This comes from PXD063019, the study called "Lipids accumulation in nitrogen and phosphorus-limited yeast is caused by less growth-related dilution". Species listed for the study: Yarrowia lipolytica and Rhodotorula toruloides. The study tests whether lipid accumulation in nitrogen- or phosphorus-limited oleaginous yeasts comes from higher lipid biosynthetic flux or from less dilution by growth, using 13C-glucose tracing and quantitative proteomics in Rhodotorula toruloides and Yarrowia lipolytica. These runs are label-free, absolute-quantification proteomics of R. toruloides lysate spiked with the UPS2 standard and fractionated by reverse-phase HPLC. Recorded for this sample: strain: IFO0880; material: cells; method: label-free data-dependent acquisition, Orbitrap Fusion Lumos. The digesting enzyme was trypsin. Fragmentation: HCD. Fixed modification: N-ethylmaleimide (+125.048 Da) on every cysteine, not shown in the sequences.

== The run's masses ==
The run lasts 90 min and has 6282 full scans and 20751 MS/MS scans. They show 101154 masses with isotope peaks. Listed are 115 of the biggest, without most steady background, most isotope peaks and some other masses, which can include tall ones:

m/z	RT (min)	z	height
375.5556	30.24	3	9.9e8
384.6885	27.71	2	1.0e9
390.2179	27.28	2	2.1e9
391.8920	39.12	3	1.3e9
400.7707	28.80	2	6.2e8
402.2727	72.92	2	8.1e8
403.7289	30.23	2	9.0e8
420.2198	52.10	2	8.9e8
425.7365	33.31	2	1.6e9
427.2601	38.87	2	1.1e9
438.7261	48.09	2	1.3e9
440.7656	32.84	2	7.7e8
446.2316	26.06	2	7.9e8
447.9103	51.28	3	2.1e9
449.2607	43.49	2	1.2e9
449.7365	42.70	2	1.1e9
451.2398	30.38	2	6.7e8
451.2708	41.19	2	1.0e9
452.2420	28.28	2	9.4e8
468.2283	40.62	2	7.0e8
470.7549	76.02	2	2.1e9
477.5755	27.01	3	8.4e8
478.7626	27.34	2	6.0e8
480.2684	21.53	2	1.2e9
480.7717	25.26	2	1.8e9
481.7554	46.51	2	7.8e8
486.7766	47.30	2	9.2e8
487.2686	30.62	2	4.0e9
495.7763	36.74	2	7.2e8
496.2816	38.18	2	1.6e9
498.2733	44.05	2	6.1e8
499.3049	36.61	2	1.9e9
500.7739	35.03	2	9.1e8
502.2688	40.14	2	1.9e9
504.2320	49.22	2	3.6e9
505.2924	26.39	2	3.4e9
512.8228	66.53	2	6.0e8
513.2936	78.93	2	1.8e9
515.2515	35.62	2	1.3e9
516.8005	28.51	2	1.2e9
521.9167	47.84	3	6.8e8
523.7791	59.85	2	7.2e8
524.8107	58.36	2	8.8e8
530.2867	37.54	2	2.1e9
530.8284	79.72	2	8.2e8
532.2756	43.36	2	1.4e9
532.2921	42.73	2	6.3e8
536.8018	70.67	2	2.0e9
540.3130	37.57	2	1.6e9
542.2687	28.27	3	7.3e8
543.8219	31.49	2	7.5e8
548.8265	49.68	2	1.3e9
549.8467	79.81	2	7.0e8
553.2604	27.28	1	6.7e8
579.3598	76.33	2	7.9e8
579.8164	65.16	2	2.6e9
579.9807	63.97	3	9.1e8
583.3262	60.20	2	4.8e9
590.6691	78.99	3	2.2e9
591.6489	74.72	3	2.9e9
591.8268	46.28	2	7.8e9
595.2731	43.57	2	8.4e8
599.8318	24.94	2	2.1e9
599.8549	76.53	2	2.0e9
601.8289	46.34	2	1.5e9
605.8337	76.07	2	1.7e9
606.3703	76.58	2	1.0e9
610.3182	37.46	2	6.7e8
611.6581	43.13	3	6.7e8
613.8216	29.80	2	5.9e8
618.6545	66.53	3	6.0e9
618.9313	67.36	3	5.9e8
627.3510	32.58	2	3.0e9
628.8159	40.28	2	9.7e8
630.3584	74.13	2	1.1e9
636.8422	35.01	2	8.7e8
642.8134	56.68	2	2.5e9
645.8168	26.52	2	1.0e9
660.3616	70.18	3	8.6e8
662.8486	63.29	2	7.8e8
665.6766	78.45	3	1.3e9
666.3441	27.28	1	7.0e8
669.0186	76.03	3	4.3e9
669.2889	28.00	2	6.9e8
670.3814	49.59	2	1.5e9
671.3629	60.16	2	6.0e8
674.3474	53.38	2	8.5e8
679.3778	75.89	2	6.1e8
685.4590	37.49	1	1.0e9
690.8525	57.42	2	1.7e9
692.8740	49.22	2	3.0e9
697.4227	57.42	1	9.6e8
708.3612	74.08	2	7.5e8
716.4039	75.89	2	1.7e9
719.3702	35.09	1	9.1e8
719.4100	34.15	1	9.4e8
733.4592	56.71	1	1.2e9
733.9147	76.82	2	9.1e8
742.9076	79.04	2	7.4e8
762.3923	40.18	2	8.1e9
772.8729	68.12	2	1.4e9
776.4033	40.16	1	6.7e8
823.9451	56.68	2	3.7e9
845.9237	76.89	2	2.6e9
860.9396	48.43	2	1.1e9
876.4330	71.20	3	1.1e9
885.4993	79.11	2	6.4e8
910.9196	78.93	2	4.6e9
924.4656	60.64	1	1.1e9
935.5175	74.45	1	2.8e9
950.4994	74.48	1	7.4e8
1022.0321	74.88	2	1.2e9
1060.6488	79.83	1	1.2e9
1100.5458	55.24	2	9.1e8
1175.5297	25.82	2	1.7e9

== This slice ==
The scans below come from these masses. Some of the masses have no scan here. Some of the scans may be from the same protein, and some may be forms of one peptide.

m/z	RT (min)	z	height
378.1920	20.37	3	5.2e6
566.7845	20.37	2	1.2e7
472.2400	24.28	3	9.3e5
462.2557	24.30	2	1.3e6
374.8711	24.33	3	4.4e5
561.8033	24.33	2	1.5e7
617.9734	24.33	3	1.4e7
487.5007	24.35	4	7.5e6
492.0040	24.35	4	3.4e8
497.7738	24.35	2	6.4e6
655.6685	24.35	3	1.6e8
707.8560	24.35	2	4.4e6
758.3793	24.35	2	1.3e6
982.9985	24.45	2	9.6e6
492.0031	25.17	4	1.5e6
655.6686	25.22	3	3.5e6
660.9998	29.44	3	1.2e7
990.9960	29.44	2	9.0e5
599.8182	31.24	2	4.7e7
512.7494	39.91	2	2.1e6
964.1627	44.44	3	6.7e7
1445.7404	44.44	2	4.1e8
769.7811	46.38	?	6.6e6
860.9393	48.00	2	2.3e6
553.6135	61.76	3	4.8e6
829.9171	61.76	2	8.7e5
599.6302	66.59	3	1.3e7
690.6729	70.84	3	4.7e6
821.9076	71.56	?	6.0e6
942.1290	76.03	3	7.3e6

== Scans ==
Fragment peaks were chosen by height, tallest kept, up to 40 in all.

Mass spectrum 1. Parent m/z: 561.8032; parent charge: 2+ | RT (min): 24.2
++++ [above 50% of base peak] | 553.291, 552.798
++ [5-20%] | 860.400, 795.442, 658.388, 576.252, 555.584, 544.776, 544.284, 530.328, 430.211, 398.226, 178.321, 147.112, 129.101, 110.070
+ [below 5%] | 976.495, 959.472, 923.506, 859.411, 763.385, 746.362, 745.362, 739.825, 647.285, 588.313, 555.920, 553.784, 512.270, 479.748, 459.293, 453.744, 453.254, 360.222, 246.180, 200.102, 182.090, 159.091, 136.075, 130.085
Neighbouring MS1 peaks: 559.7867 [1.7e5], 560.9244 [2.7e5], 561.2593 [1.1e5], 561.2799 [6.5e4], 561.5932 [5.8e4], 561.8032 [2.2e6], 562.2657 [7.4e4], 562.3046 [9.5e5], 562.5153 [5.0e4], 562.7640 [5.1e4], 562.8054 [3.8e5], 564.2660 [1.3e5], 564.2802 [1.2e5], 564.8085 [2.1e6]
Shortlist: {"QAQHQAVNVK": "confident, 99%"}
Fragment assignments:
y1 147.112
y2 246.180
y3 360.222
y4 459.293
y5 530.328
y6 658.388
y7 795.442
y7^2 398.226
y8 923.506
b2 200.102
b7 763.385
b9 976.495
y1-18 129.101
y1-17 130.085
y8-17^2 453.744
b2-18 182.090
b5-17 576.252
b6-17 647.285
b7-18 745.362
b7-17 746.362
b8-18 859.411
b8-17 860.400
b8-18^2 430.211
b9-17 959.472
b9-18^2 479.748
prec-18^2 552.798
prec-17^2 553.291
H immonium 110.070

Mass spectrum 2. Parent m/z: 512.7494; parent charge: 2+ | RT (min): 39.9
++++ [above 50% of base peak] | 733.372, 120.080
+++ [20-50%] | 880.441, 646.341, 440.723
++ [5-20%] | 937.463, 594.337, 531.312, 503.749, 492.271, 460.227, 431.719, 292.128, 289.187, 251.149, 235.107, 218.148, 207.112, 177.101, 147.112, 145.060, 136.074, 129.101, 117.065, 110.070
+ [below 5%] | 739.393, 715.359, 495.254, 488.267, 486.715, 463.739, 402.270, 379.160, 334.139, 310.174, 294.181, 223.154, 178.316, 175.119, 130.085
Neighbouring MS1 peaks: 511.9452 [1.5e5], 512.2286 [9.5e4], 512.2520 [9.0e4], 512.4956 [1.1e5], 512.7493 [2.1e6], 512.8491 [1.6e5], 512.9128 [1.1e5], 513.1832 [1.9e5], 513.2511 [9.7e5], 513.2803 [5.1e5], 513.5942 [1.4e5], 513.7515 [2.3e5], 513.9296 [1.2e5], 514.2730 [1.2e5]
Shortlist: {"SGFSDELAAK": "confident, 99%"}
Fragment assignments:
y1 147.112
y2 218.148
y3 289.187
y4 402.270
y5 531.312
y6 646.341
y7 733.372
y8 880.441
y8^2 440.723
y9 937.463
b2 145.060
b3 292.128
b4 379.160
y1-18 129.101
y1-17 130.085
y7-18 715.359
y8-18^2 431.719
y9-18^2 460.227
a2 117.065
prec-18^2 503.749
int FS-28 207.112
int FS 235.107
F immonium 120.080

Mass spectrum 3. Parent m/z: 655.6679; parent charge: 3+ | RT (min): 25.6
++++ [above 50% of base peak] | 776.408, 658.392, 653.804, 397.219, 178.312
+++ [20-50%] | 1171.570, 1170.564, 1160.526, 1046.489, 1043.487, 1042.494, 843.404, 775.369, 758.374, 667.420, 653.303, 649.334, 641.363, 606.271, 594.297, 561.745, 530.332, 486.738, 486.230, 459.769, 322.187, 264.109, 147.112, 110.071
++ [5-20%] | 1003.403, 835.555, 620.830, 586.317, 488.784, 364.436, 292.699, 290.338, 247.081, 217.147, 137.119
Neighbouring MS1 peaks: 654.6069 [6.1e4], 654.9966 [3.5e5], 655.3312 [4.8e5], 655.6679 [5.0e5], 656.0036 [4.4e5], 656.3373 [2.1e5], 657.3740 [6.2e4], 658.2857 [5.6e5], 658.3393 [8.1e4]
Relative to scan 1, the neutral mass is about 842.39 Da heavier. The peaks in common include scan 1's y1, y5 and y6. Shifted by that mass: that scan's b2 to 1042.494 (b9 here).
Shortlist: {"LAHQTYEQAQHQAVNVK": "confident, 99%"}
Fragment assignments:
y1 147.112
y5 530.332
y6 658.392
y13^2 758.374
y15^3 594.297
b3 322.187
b7 843.404
b8^2 486.230
b9 1042.494
b10 1170.564
y6-17 641.363
H immonium 110.071
b10 M+1 1171.570

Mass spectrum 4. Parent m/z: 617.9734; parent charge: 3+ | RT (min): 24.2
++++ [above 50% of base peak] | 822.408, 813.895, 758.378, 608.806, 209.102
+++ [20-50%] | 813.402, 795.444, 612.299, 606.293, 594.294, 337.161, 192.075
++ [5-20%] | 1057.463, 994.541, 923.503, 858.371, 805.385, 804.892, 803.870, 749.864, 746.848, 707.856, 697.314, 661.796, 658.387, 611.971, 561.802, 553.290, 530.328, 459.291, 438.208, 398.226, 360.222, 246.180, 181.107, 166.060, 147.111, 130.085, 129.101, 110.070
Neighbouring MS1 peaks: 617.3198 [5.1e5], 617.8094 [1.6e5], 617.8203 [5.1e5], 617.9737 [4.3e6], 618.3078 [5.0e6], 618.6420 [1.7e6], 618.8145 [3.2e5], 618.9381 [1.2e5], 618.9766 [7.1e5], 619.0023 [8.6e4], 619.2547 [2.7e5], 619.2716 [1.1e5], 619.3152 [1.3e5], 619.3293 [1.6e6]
Relative to scan 3, this peptide measures about 113.08 Da lighter. Shared peaks include scan 3's y1, y5, y6, y13^2 and y15^3. Shifted by that mass: that scan's b3 to 209.102 (b2 here), b10 to 1057.463 (b9 here).
Shortlist: {"AHQTYEQAQHQAVNVK": "confident, 99%"}
Fragment assignments:
y1 147.111
y2 246.180
y3 360.222
y4 459.291
y5 530.328
y6 658.387
y7 795.444
y7^2 398.226
y8 923.503
y9 994.541
y10^2 561.802
y12^2 707.856
y13^2 758.378
y14^2 822.408
y15^3 594.294
b2 209.102
b3 337.161
b4 438.208
b7 858.371
b9 1057.463
b11^2 661.796
b12^2 697.314
b13^2 746.848
b14^2 803.870
y1-18 129.101
y1-17 130.085
y10-17^2 553.290
y13-17^2 749.864
y14-18^2 813.402
y14-17^2 813.895
a2 181.107
prec-18^3 611.971
prec-17^3 612.299
H immonium 110.070

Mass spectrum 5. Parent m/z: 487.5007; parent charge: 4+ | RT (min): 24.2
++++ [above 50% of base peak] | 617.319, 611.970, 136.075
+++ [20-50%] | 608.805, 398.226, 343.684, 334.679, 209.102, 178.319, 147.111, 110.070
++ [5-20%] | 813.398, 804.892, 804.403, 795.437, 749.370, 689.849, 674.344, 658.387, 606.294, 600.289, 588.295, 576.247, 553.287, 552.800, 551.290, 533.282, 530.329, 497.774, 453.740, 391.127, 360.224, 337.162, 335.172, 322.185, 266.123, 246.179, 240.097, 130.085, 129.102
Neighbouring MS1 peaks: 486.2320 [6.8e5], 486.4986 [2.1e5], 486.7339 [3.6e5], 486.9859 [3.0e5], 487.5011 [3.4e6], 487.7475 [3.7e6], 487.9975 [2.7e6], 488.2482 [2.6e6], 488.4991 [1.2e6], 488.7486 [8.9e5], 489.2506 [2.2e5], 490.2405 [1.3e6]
Relative to scan 3, this peptide measures about 18.01 Da lighter. Recurring here: scan 3's b3, y1, y5 and y6. Moved by the same mass, divided by the ion's charge: scan 3's y13^2 to 749.370, y15^3 to 588.295.
Shortlist: {"LAHQTYE[Dehydrated]QAQHQAVNVK": "leaning, 80%", "something else": "doubtful, 20%"}
Fragment assignments:
y1 147.111
y2 246.179
y3 360.224
y5 530.329
y6 658.387
y7 795.437
y7^2 398.226
y9^2 497.774
y11^2 617.319
y13^2 749.370
y14^2 813.398
y15^3 588.295
y16^3 611.970
b3 322.185
b5 551.290
y1-18 129.102
y1-17 130.085
y8-17^2 453.740
y10-17^2 553.287
y11-17^2 608.805
y12-18^2 689.849
y14-18^2 804.403
y14-17^2 804.892
b5-18 533.282
int AH 209.102
int E[Dehydrated]Q 240.097
int HQ 266.123
int AHQ 337.162
H immonium 110.070
Y immonium 136.075

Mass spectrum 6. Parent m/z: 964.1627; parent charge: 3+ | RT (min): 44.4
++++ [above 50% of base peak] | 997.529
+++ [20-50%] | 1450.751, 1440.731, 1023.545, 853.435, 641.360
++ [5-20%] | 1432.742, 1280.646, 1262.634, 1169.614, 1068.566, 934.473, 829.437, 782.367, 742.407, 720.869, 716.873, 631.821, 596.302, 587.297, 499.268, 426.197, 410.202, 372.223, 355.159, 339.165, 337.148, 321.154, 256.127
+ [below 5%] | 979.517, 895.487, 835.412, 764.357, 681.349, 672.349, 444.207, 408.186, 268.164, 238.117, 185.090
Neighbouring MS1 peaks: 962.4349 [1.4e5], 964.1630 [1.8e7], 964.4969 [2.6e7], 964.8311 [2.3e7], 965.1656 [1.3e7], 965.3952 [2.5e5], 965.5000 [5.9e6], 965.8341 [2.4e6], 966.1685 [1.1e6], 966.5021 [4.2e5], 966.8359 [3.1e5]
Shortlist: {"AVPVGPTTTAQPGTTAPSSTAPASTPATPQK": "fairly confident, 90%"}
Fragment assignments:
y3 372.223
y6 641.360
y7 742.407
y8 829.437
y10 997.529
y10^2 499.268
y11 1068.566
y12 1169.614
y14^2 672.349
y15 1440.731
y15^2 720.869
y20^2 934.473
y27^2 1262.634
b3 268.164
b10 895.487
b11 1023.545
b16 1450.751
y10-18 979.517
b16-18 1432.742
int PS 185.090
int GPT-18 238.117
int GPT 256.127
int PSSTA 444.207

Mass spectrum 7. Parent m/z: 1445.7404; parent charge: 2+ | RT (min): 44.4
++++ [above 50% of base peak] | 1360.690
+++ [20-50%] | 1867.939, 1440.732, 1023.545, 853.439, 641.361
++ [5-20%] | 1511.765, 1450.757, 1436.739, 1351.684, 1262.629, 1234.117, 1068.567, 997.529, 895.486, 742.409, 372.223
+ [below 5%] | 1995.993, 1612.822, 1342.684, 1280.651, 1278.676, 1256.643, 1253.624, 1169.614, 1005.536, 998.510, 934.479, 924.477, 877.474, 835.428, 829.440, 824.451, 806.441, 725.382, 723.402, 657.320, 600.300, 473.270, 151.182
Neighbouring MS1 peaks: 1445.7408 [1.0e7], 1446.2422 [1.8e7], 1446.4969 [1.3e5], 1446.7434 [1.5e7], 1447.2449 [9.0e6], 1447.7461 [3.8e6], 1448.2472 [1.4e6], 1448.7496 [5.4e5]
Same neutral mass as scan 6, in a different charge state and at about the same time. The peaks in common include scan 6's y7, y8, y10, y11, y12, y15, y20^2 and y27^2.
Shortlist: {"AVPVGPTTTAQPGTTAPSSTAPASTPATPQK": "confident, 99%"}
Fragment assignments:
y3 372.223
y4 473.270
y6 641.361
y7 742.409
y8 829.440
y10 997.529
y11 1068.567
y12 1169.614
y13 1256.643
y15 1440.732
y16 1511.765
y17 1612.822
y20 1867.939
y20^2 934.479
y21 1995.993
y21^2 998.510
y26^2 1234.117
y27^2 1262.629
y29^2 1360.690
b8 723.402
b9 824.451
b10 895.486
b11 1023.545
b14 1278.676
b16 1450.757
y7-17 725.382
y27-18^2 1253.624
y29-18^2 1351.684
b9-18 806.441
b10-18 877.474
b11-18 1005.536
prec-18^2 1436.739
int PTTTAQ 600.300

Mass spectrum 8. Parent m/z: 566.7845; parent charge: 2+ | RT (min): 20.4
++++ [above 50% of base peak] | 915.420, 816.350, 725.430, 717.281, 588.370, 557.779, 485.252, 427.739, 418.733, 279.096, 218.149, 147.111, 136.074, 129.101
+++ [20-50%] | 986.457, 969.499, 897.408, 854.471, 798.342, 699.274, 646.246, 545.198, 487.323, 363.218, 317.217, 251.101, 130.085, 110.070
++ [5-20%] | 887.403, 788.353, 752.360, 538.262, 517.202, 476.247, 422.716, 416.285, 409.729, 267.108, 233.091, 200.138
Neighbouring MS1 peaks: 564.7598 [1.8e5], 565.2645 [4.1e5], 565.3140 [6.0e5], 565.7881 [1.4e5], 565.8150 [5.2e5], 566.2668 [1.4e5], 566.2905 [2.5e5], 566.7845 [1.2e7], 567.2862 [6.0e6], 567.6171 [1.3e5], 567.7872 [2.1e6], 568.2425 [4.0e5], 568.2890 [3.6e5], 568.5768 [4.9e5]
Shortlist: {"YDEHTAVVAK": "confident, 99%"}
Fragment assignments:
y1 147.111
y2 218.149
y3 317.217
y4 416.285
y5 487.323
y6 588.370
y7 725.430
y7^2 363.218
y8 854.471
y8^2 427.739
y9 969.499
y9^2 485.252
b2 279.096
b4 545.198
b5 646.246
b6 717.281
b7 816.350
b8 915.420
b9 986.457
y1-18 129.101
y1-17 130.085
y2-18 200.138
y8-18^2 418.733
y9-18^2 476.247
b6-18 699.274
b7-18 798.342
b8-18 897.408
a2 251.101
a4 517.202
a7 788.353
prec-18^2 557.779
int EH 267.108
H immonium 110.070
Y immonium 136.074

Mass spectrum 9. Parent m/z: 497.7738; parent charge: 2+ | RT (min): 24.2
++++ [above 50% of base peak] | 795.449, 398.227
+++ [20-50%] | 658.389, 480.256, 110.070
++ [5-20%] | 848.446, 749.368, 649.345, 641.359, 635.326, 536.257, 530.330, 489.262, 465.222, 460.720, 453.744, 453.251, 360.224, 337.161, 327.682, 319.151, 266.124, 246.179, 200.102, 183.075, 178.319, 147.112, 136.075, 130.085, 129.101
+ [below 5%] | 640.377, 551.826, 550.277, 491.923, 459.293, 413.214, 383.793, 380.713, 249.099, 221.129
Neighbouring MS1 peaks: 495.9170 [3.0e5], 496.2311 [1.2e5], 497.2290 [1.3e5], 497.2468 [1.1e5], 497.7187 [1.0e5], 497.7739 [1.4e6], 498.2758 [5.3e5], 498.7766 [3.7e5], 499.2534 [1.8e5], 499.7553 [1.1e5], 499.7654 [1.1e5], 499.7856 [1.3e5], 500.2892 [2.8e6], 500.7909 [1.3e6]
Against scan 1, the neutral mass is about 128.06 Da lighter. The two peak together, so the shorter may have broken off the longer in the ion source. Shared peaks include that scan's y1, y2, y3, y4, y5, y6, y7 and y7^2. Moved by the same mass: that scan's b7 to 635.326 (b6 here), b9 to 848.446 (b8 here).
Shortlist: {"AQHQAVNVK": "confident, 99%"}
Fragment assignments:
y1 147.112
y2 246.179
y3 360.224
y4 459.293
y5 530.330
y6 658.389
y7 795.449
y7^2 398.227
b2 200.102
b3 337.161
b4 465.222
b5 536.257
b6 635.326
b7 749.368
b8 848.446
y1-18 129.101
y1-17 130.085
y6-17 641.359
y8-17^2 453.744
b2-17 183.075
b3-18 319.151
prec-17^2 489.262
int QH 266.124
int QAVN 413.214
H immonium 110.070

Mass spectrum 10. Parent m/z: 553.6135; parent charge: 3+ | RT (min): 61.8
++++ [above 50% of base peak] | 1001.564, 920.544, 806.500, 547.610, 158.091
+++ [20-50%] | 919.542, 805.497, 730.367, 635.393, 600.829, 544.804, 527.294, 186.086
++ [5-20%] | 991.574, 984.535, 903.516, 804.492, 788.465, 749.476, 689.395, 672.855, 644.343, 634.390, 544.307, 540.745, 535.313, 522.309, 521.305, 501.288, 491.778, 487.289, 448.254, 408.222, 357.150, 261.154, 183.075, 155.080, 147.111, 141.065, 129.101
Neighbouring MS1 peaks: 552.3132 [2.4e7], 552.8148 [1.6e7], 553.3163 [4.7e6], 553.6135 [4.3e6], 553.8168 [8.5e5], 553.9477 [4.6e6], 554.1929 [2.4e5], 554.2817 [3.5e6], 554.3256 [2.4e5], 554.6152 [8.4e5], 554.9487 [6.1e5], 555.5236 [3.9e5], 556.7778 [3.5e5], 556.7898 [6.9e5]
Shortlist: {"QADGSFAGHVQLPFGK": "confident, 99%"}
Fragment assignments:
y1 147.111
y4 448.254
y6 689.395
y7 788.465
y9^2 491.778
y10^2 527.294
y11^2 600.829
y12^2 644.343
y13^2 672.855
y14^2 730.367
y1-18 129.101
y5-17 544.307
b2-17 183.075
b11-18^2 540.745
prec-18^3 547.610

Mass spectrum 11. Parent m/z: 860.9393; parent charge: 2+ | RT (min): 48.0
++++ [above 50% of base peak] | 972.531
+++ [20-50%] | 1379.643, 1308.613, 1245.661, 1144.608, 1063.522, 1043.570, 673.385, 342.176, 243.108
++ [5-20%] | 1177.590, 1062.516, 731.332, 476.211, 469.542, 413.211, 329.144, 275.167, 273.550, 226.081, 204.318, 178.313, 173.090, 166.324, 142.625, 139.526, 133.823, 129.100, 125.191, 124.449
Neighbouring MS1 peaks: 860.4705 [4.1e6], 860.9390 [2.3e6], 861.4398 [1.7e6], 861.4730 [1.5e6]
Shortlist: {"AEQFTTAPTTPASTLGK": "fairly confident, 90%"}
Fragment assignments:
y7 673.385
y10 972.531
y11 1043.570
y12 1144.608
y13 1245.661
b3 329.144
b4 476.211
y1-18 129.100
b7-18 731.332
a2 173.090

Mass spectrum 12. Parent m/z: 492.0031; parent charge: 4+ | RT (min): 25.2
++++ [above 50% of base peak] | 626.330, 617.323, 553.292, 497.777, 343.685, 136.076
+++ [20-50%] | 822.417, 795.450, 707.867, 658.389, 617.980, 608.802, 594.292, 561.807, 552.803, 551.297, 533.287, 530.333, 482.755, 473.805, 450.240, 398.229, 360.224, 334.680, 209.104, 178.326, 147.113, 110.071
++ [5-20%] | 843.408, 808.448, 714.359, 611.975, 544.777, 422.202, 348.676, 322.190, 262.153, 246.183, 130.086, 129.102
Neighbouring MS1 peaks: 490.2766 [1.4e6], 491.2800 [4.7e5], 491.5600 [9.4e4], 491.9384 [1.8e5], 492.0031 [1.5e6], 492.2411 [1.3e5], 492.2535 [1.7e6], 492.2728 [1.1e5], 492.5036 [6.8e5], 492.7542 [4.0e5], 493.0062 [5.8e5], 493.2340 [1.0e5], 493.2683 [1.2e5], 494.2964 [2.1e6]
Same neutral mass as scan 3, in a different charge state and at about the same time. The peaks in common include scan 3's b3, b7, y1, y5, y6 and y15^3.
Shortlist: {"LAHQTYEQAQHQAVNVK": "confident, 99%"}
Fragment assignments:
y1 147.113
y2 246.183
y3 360.224
y5 530.333
y6 658.389
y7 795.450
y7^2 398.229
y9^2 497.777
y10^2 561.807
y11^2 626.330
y12^2 707.867
y14^2 822.417
y15^3 594.292
y16^3 617.980
b3 322.190
b4 450.240
b5 551.297
b6 714.359
b7 843.408
b7^2 422.202
y1-18 129.102
y1-17 130.086
y10-17^2 553.292
y11-18^2 617.323
b5-18 533.287
b6-18^2 348.676
int AH 209.104
H immonium 110.071
Y immonium 136.076

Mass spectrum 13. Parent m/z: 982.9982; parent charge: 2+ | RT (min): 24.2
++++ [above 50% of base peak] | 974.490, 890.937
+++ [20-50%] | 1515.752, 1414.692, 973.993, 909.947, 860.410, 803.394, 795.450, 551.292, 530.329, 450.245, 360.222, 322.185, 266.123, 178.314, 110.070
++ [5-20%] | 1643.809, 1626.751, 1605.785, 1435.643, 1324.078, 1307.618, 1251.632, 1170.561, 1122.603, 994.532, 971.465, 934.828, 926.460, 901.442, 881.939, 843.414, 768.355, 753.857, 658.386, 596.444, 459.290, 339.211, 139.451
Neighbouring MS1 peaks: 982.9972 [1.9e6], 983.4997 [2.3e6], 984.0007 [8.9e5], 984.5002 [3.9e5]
Same neutral mass as scan 3, in a different charge state. Recurring here: that scan's b3, b7, b10, y5 and y6.
Shortlist: {"LAHQTYEQAQHQAVNVK": "confident, 99%"}
Fragment assignments:
y3 360.222
y4 459.290
y5 530.329
y6 658.386
y7 795.450
y9 994.532
y10 1122.603
y11 1251.632
y12 1414.692
y13 1515.752
y14 1643.809
y15^2 890.937
y16^2 926.460
b3 322.185
b4 450.245
b5 551.292
b7 843.414
b8 971.465
b10 1170.561
b11 1307.618
b13^2 753.857
b14 1605.785
b14^2 803.394
b15^2 860.410
b16^2 909.947
y15-18^2 881.939
b16-17^2 901.442
prec-18^2 973.993
prec-17^2 974.490
int HQ 266.123
H immonium 110.070

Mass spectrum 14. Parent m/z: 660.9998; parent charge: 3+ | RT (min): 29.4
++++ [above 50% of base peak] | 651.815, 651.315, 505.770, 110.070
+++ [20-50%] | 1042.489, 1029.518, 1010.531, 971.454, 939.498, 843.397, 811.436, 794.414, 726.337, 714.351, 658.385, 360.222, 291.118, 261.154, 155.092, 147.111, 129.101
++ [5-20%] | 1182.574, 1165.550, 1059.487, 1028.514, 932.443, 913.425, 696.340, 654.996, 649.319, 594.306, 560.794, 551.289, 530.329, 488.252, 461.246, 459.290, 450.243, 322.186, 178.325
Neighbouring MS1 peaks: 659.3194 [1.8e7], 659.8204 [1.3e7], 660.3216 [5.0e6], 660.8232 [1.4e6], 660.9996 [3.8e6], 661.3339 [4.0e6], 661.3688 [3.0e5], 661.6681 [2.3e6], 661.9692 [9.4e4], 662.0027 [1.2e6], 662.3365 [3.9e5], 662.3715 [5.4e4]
Compared with scan 12, the neutral mass is about 15.99 Da heavier. The peaks in common include scan 12's b4, b5, b6, b7, y1, y3, y5 and y6. Shifted by that mass, divided by the ion's charge: that scan's y7 to 811.436, y9^2 to 505.770.
Shortlist: {"LAHQTYEQAQH[Oxidation]QAVNVK": "fairly confident, 90%"}
Fragment assignments:
y1 147.111
y3 360.222
y4 459.290
y5 530.329
y6 658.385
y7 811.436
y8 939.498
y9 1010.531
y9^2 505.770
b3 322.186
b4 450.243
b5 551.289
b6 714.351
b7 843.397
b8 971.454
b9 1042.489
b12^2 726.337
y1-18 129.101
y7-17 794.414
b6-18 696.340
prec-18^3 654.996
H immonium 110.070

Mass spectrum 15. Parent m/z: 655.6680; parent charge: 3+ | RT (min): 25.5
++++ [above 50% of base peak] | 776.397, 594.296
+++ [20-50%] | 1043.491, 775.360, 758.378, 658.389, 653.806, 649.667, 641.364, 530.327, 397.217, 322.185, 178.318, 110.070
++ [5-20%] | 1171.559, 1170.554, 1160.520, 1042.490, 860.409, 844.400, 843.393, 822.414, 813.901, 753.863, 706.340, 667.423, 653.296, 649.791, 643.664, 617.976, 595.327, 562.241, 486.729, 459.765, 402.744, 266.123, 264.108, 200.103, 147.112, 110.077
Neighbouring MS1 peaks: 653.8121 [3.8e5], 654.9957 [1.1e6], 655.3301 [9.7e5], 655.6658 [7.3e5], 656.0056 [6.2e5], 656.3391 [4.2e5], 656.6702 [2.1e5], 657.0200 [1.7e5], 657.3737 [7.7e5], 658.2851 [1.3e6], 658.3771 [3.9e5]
The same precursor as scan 3 and at about the same time. Recurring here: that scan's b7, b9, b10, y1, y5, y6, y13^2 and y15^3.
Shortlist: {"LAHQTYEQAQHQAVNVK": "confident, 99%"}
Fragment assignments:
y1 147.112
y5 530.327
y6 658.389
y13^2 758.378
y14^2 822.414
y15^3 594.296
y16^3 617.976
b3 322.185
b7 843.393
b9 1042.490
b10 1170.554
b13^2 753.863
b15^2 860.409
y6-17 641.364
y14-17^2 813.901
prec-18^3 649.667
H immonium 110.070

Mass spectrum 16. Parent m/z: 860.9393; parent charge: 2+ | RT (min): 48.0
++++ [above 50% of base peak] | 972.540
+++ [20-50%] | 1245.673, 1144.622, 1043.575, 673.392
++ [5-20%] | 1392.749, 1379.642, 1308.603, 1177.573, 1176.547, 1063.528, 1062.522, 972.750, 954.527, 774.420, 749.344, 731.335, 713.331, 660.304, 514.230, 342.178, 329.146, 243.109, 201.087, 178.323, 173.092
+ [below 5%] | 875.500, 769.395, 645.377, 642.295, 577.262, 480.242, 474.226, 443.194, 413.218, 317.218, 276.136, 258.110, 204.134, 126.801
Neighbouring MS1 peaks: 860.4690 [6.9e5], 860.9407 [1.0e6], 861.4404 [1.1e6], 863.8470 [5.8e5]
The same precursor as scan 11 and at about the same time. Recurring here: scan 11's b3, y7, y10, y11, y12 and y13.
Shortlist: {"AEQFTTAPTTPASTLGK": "confident, 99%"}
Fragment assignments:
y2 204.134
y3 317.218
y7 673.392
y10 972.540
y11 1043.575
y12 1144.622
y13 1245.673
y14 1392.749
b2 201.087
b3 329.146
b5 577.262
b7 749.344
y10-18 954.527
b6-18 660.304
b7-18 731.335
a2 173.092
int EQ 258.110
int QF 276.136

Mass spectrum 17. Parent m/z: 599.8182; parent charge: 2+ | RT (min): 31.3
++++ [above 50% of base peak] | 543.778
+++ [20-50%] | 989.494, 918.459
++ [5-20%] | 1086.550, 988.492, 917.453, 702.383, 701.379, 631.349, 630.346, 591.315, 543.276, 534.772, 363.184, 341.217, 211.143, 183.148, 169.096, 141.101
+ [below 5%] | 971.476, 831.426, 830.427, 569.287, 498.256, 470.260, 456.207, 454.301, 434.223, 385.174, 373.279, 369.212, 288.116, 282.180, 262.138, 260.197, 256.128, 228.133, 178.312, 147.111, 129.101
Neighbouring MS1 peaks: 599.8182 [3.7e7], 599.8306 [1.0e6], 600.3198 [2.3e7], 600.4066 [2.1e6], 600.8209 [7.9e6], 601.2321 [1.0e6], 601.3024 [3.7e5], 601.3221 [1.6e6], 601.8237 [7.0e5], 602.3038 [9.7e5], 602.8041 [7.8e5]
Shortlist: {"LPASEAPVATDK": "confident, 99%"}
Fragment assignments:
y1 147.111
y2 262.138
y3 363.184
y4 434.223
y6 630.346
y7 701.379
y8 830.427
y9 917.453
y10 988.492
y11^2 543.276
b2 211.143
b3 282.180
b4 369.212
b5 498.256
b6 569.287
y1-18 129.101
y10-17 971.476
a2 183.148
a4 341.217
a5 470.260
int PAS 256.128
int ASE 288.116
int PASEA 456.207

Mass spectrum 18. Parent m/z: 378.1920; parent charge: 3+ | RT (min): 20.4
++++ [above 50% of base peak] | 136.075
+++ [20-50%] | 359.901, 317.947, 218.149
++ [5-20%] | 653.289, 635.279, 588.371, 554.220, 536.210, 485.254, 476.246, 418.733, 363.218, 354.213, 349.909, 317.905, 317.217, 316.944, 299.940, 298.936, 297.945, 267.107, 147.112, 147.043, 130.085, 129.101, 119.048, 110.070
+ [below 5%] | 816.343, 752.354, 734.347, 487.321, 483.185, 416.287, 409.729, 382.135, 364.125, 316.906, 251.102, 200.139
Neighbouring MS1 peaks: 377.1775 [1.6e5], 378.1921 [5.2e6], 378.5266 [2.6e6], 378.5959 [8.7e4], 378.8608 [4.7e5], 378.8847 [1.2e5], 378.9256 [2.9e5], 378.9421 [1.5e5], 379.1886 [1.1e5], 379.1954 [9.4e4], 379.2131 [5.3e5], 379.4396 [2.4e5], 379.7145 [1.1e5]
Same neutral mass as scan 8, in a different charge state and at about the same time. Shared peaks include that scan's y1, y2, y3, y4, y5, y6, y7^2 and y9^2.
Shortlist: {"YDEHTAVVAK": "confident, 99%"}
Fragment assignments:
y1 147.112
y2 218.149
y3 317.217
y4 416.287
y5 487.321
y6 588.371
y7^2 363.218
y9^2 485.254
b7 816.343
y1-18 129.101
y1-17 130.085
y2-18 200.139
y7-18^2 354.213
y8-18^2 418.733
y9-18^2 476.246
a2 251.102
int EH 267.107
int DEH-18 364.125
int DEH 382.135
int DEHT 483.185
H immonium 110.070
Y immonium 136.075

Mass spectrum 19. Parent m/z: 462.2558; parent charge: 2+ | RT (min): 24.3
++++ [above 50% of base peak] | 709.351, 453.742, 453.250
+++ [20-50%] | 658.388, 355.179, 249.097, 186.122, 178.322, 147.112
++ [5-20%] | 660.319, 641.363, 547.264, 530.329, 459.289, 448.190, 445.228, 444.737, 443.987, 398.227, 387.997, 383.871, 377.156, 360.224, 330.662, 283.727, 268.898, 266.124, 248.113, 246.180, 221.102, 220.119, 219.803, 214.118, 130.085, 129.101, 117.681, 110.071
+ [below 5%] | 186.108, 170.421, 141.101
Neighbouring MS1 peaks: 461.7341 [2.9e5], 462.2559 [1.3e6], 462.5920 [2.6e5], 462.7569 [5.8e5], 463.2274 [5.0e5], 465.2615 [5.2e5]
Against scan 9, the neutral mass is about 71.04 Da lighter. The peaks in common include scan 9's y1, y2, y3, y4, y5, y6 and y7^2. Moved by the same mass: that scan's b3 to 266.124 (b2 here).
Shortlist: {"QHQAVNVK": "confident, 99%"}
Fragment assignments:
y1 147.112
y2 246.180
y3 360.224
y4 459.289
y5 530.329
y6 658.388
y7^2 398.227
b2 266.124
y1-18 129.101
y1-17 130.085
y6-17 641.363
b2-18 248.113
b2-17 249.097
b3-17 377.156
b4-17 448.190
b5-17 547.264
b6-18 660.319
b6-18^2 330.662
prec-18^2 453.250
prec-17^2 453.742
int VN-28 186.122
int VN 214.118
H immonium 110.071

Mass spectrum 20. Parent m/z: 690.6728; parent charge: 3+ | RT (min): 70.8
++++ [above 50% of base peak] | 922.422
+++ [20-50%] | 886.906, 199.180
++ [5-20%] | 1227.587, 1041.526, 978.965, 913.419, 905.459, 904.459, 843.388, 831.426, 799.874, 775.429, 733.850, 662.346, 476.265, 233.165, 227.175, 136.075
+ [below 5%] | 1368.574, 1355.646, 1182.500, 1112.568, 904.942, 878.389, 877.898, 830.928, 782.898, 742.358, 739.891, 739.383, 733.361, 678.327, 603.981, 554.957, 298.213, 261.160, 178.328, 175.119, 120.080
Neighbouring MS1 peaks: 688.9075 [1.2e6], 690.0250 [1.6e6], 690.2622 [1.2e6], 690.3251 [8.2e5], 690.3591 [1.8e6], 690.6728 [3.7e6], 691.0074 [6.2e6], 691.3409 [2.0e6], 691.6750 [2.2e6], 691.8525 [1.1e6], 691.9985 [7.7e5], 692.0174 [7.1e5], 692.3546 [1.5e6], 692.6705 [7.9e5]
Shortlist: {"LLASSDQQDAHELWGMIR": "confident, 99%"}
Fragment assignments:
y1 175.119
y4 476.265
y5 662.346
y6 775.429
y8 1041.526
y9 1112.568
y10 1227.587
y11 1355.646
y11^2 678.327
y12^2 742.358
y13^2 799.874
y14^2 843.388
y15^2 886.906
y16^2 922.422
y17^2 978.965
b2 227.175
b3 298.213
y12-18^2 733.361
y12-17^2 733.850
y15-18^2 877.898
y15-17^2 878.389
y16-18^2 913.419
a2 199.180

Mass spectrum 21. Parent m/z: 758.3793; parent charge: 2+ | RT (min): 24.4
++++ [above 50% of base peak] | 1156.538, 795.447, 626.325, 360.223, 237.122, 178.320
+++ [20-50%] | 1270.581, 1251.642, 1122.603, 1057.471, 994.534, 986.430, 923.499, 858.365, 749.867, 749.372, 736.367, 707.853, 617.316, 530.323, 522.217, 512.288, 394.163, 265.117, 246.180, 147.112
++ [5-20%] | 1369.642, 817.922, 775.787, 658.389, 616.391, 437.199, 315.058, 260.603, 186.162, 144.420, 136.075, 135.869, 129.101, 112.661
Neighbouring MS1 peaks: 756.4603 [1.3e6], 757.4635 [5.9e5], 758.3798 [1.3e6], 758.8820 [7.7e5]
Compared with scan 4, this peptide measures about 336.15 Da lighter. The two peak together, so the shorter may have broken off the longer in the ion source. The peaks in common include that scan's y2, y3, y5, y6, y7, y8, y9 and y12^2. Moved by the same mass: that scan's b7 to 522.217 (b4 here).
Shortlist: {"TYEQAQHQAVNVK": "confident, 99%"}
Fragment assignments:
y1 147.112
y2 246.180
y3 360.223
y5 530.323
y6 658.389
y7 795.447
y8 923.499
y9 994.534
y10 1122.603
y11 1251.642
y11^2 626.325
y12^2 707.853
b2 265.117
b3 394.163
b4 522.217
b7 858.365
b8 986.430
b9 1057.471
b10 1156.538
b11 1270.581
b12 1369.642
y1-18 129.101
y11-18^2 617.316
a2 237.122
prec-18^2 749.372
prec-17^2 749.867
Y immonium 136.075

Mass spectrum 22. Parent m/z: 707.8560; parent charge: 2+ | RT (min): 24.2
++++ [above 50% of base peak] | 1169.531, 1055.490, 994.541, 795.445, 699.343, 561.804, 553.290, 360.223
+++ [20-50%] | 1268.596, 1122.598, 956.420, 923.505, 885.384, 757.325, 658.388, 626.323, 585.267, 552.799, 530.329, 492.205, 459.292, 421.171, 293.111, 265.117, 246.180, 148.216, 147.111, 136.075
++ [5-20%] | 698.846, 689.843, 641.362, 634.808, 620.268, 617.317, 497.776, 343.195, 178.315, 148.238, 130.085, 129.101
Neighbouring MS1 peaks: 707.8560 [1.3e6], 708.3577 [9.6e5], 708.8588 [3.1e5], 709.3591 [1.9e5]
Relative to scan 21, this peptide measures about 101.05 Da lighter. The two peak together, so the shorter may have broken off the longer in the ion source. Shared peaks include that scan's y3, y5, y6, y7, y8, y9, y10 and y11^2. Shifted by that mass: that scan's b3 to 293.111 (b2 here), b4 to 421.171 (b3 here), b7 to 757.325 (b6 here), b8 to 885.384 (b7 here), b9 to 956.420 (b8 here).
Shortlist: {"YEQAQHQAVNVK": "confident, 99%"}
Fragment assignments:
y1 147.111
y2 246.180
y3 360.223
y4 459.292
y5 530.329
y6 658.388
y7 795.445
y8 923.505
y9 994.541
y9^2 497.776
y10 1122.598
y10^2 561.804
y11^2 626.323
b2 293.111
b3 421.171
b4 492.205
b5 620.268
b6 757.325
b7 885.384
b8 956.420
b9 1055.490
b10 1169.531
b10^2 585.267
b11 1268.596
b11^2 634.808
y1-18 129.101
y1-17 130.085
y3-17 343.195
y6-17 641.362
y10-17^2 553.290
y11-18^2 617.317
a2 265.117
prec-18^2 698.846
prec-17^2 699.343
Y immonium 136.075

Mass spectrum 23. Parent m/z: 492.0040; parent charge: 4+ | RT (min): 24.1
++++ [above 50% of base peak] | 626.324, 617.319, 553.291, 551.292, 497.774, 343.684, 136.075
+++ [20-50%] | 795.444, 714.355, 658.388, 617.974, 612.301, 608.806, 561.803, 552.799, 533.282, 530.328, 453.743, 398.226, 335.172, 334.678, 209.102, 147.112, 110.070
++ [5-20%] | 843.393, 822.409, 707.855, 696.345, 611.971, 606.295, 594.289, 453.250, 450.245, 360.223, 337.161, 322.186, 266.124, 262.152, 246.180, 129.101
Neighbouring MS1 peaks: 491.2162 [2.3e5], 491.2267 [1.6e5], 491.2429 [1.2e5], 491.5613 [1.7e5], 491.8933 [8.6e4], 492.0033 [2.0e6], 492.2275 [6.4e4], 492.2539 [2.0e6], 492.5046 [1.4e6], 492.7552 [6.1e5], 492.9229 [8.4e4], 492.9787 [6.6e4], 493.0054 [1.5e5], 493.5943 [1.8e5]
The same precursor as scan 12. Recurring here: that scan's y7^2, y9^2, y10^2, y11^2, y12^2, y14^2, y15^3 and y16^3.
Shortlist: {"LAHQTYEQAQHQAVNVK": "confident, 99%"}
Fragment assignments:
y1 147.112
y2 246.180
y3 360.223
y5 530.328
y6 658.388
y7 795.444
y7^2 398.226
y9^2 497.774
y10^2 561.803
y11^2 626.324
y12^2 707.855
y14^2 822.409
y15^3 594.289
y16^3 617.974
b3 322.186
b4 450.245
b5 551.292
b6 714.355
b7 843.393
y1-18 129.101
y8-17^2 453.743
y10-17^2 553.291
y11-18^2 617.319
b5-18 533.282
b6-18 696.345
int AH 209.102
int HQ 266.124
int AHQ 337.161
H immonium 110.070
Y immonium 136.075

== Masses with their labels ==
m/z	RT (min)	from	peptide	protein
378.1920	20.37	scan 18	YDEHTAVVAK	AMP-activated protein kinase glycogen-binding domain-containing protein (A0A2T0A9D1)
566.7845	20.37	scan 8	YDEHTAVVAK	AMP-activated protein kinase glycogen-binding domain-containing protein (A0A2T0A9D1)
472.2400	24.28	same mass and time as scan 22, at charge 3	YEQAQHQAVNVK	AMP-activated protein kinase glycogen-binding domain-containing protein (A0A2T0A9D1)
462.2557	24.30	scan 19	QHQAVNVK	AMP-activated protein kinase glycogen-binding domain-containing protein (A0A2T0A9D1)
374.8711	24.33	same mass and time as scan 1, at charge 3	QAQHQAVNVK	AMP-activated protein kinase glycogen-binding domain-containing protein (A0A2T0A9D1)
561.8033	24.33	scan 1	QAQHQAVNVK	AMP-activated protein kinase glycogen-binding domain-containing protein (A0A2T0A9D1)
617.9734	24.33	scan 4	AHQTYEQAQHQAVNVK	AMP-activated protein kinase glycogen-binding domain-containing protein (A0A2T0A9D1)
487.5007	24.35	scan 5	LAHQTYE[Dehydrated]QAQHQAVNVK (uncertain)	AMP-activated protein kinase glycogen-binding domain-containing protein (A0A2T0A9D1), if the peptide is right
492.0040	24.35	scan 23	LAHQTYEQAQHQAVNVK	AMP-activated protein kinase glycogen-binding domain-containing protein (A0A2T0A9D1)
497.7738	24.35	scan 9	AQHQAVNVK	AMP-activated protein kinase glycogen-binding domain-containing protein (A0A2T0A9D1)
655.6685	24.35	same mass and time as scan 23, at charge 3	LAHQTYEQAQHQAVNVK	AMP-activated protein kinase glycogen-binding domain-containing protein (A0A2T0A9D1)
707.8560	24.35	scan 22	YEQAQHQAVNVK	AMP-activated protein kinase glycogen-binding domain-containing protein (A0A2T0A9D1)
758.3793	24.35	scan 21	TYEQAQHQAVNVK	AMP-activated protein kinase glycogen-binding domain-containing protein (A0A2T0A9D1)
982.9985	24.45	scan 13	LAHQTYEQAQHQAVNVK	AMP-activated protein kinase glycogen-binding domain-containing protein (A0A2T0A9D1)
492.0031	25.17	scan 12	LAHQTYEQAQHQAVNVK	AMP-activated protein kinase glycogen-binding domain-containing protein (A0A2T0A9D1)
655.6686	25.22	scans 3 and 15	LAHQTYEQAQHQAVNVK	AMP-activated protein kinase glycogen-binding domain-containing protein (A0A2T0A9D1)
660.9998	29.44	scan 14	LAHQTYEQAQH[Oxidation]QAVNVK	AMP-activated protein kinase glycogen-binding domain-containing protein (A0A2T0A9D1)
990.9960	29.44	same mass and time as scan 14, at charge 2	LAHQTYEQAQH[Oxidation]QAVNVK	AMP-activated protein kinase glycogen-binding domain-containing protein (A0A2T0A9D1)
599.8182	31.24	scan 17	LPASEAPVATDK	AMP-activated protein kinase glycogen-binding domain-containing protein (A0A2T0A9D1)
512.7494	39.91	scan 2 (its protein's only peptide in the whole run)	SGFSDELAAK	Urea carboxylase (A0A2T0A1U7) (rests on one peptide)
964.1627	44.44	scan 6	AVPVGPTTTAQPGTTAPSSTAPASTPATPQK	AMP-activated protein kinase glycogen-binding domain-containing protein (A0A2T0A9D1)
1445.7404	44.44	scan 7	AVPVGPTTTAQPGTTAPSSTAPASTPATPQK	AMP-activated protein kinase glycogen-binding domain-containing protein (A0A2T0A9D1)
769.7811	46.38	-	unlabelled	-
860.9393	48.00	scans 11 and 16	AEQFTTAPTTPASTLGK	AMP-activated protein kinase glycogen-binding domain-containing protein (A0A2T0A9D1)
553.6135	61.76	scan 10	QADGSFAGHVQLPFGK	AMP-activated protein kinase glycogen-binding domain-containing protein (A0A2T0A9D1)
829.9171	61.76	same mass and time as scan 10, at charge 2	QADGSFAGHVQLPFGK	AMP-activated protein kinase glycogen-binding domain-containing protein (A0A2T0A9D1)
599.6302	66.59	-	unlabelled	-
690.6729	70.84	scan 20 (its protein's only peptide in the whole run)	LLASSDQQDAHELWGMIR	ubiquitinyl hydrolase 1 (A0A0K3C645) (rests on one peptide)
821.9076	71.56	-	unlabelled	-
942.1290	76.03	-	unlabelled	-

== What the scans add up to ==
- Scans 1, 3, 4, 6, 7, 8, 9, 10, 11, 12, 13, 14, 15, 16, 17, 18, 19, 21, 22 and 23: 12 peptides of AMP-activated protein kinase glycogen-binding domain-containing protein (AAT19DRAFT_14961, A0A2T0A9D1). These scans cover residues 38-53, 284-293, 440-456, 524-535 and 668-715 of its 760 residues. Scan 5 may belong here too.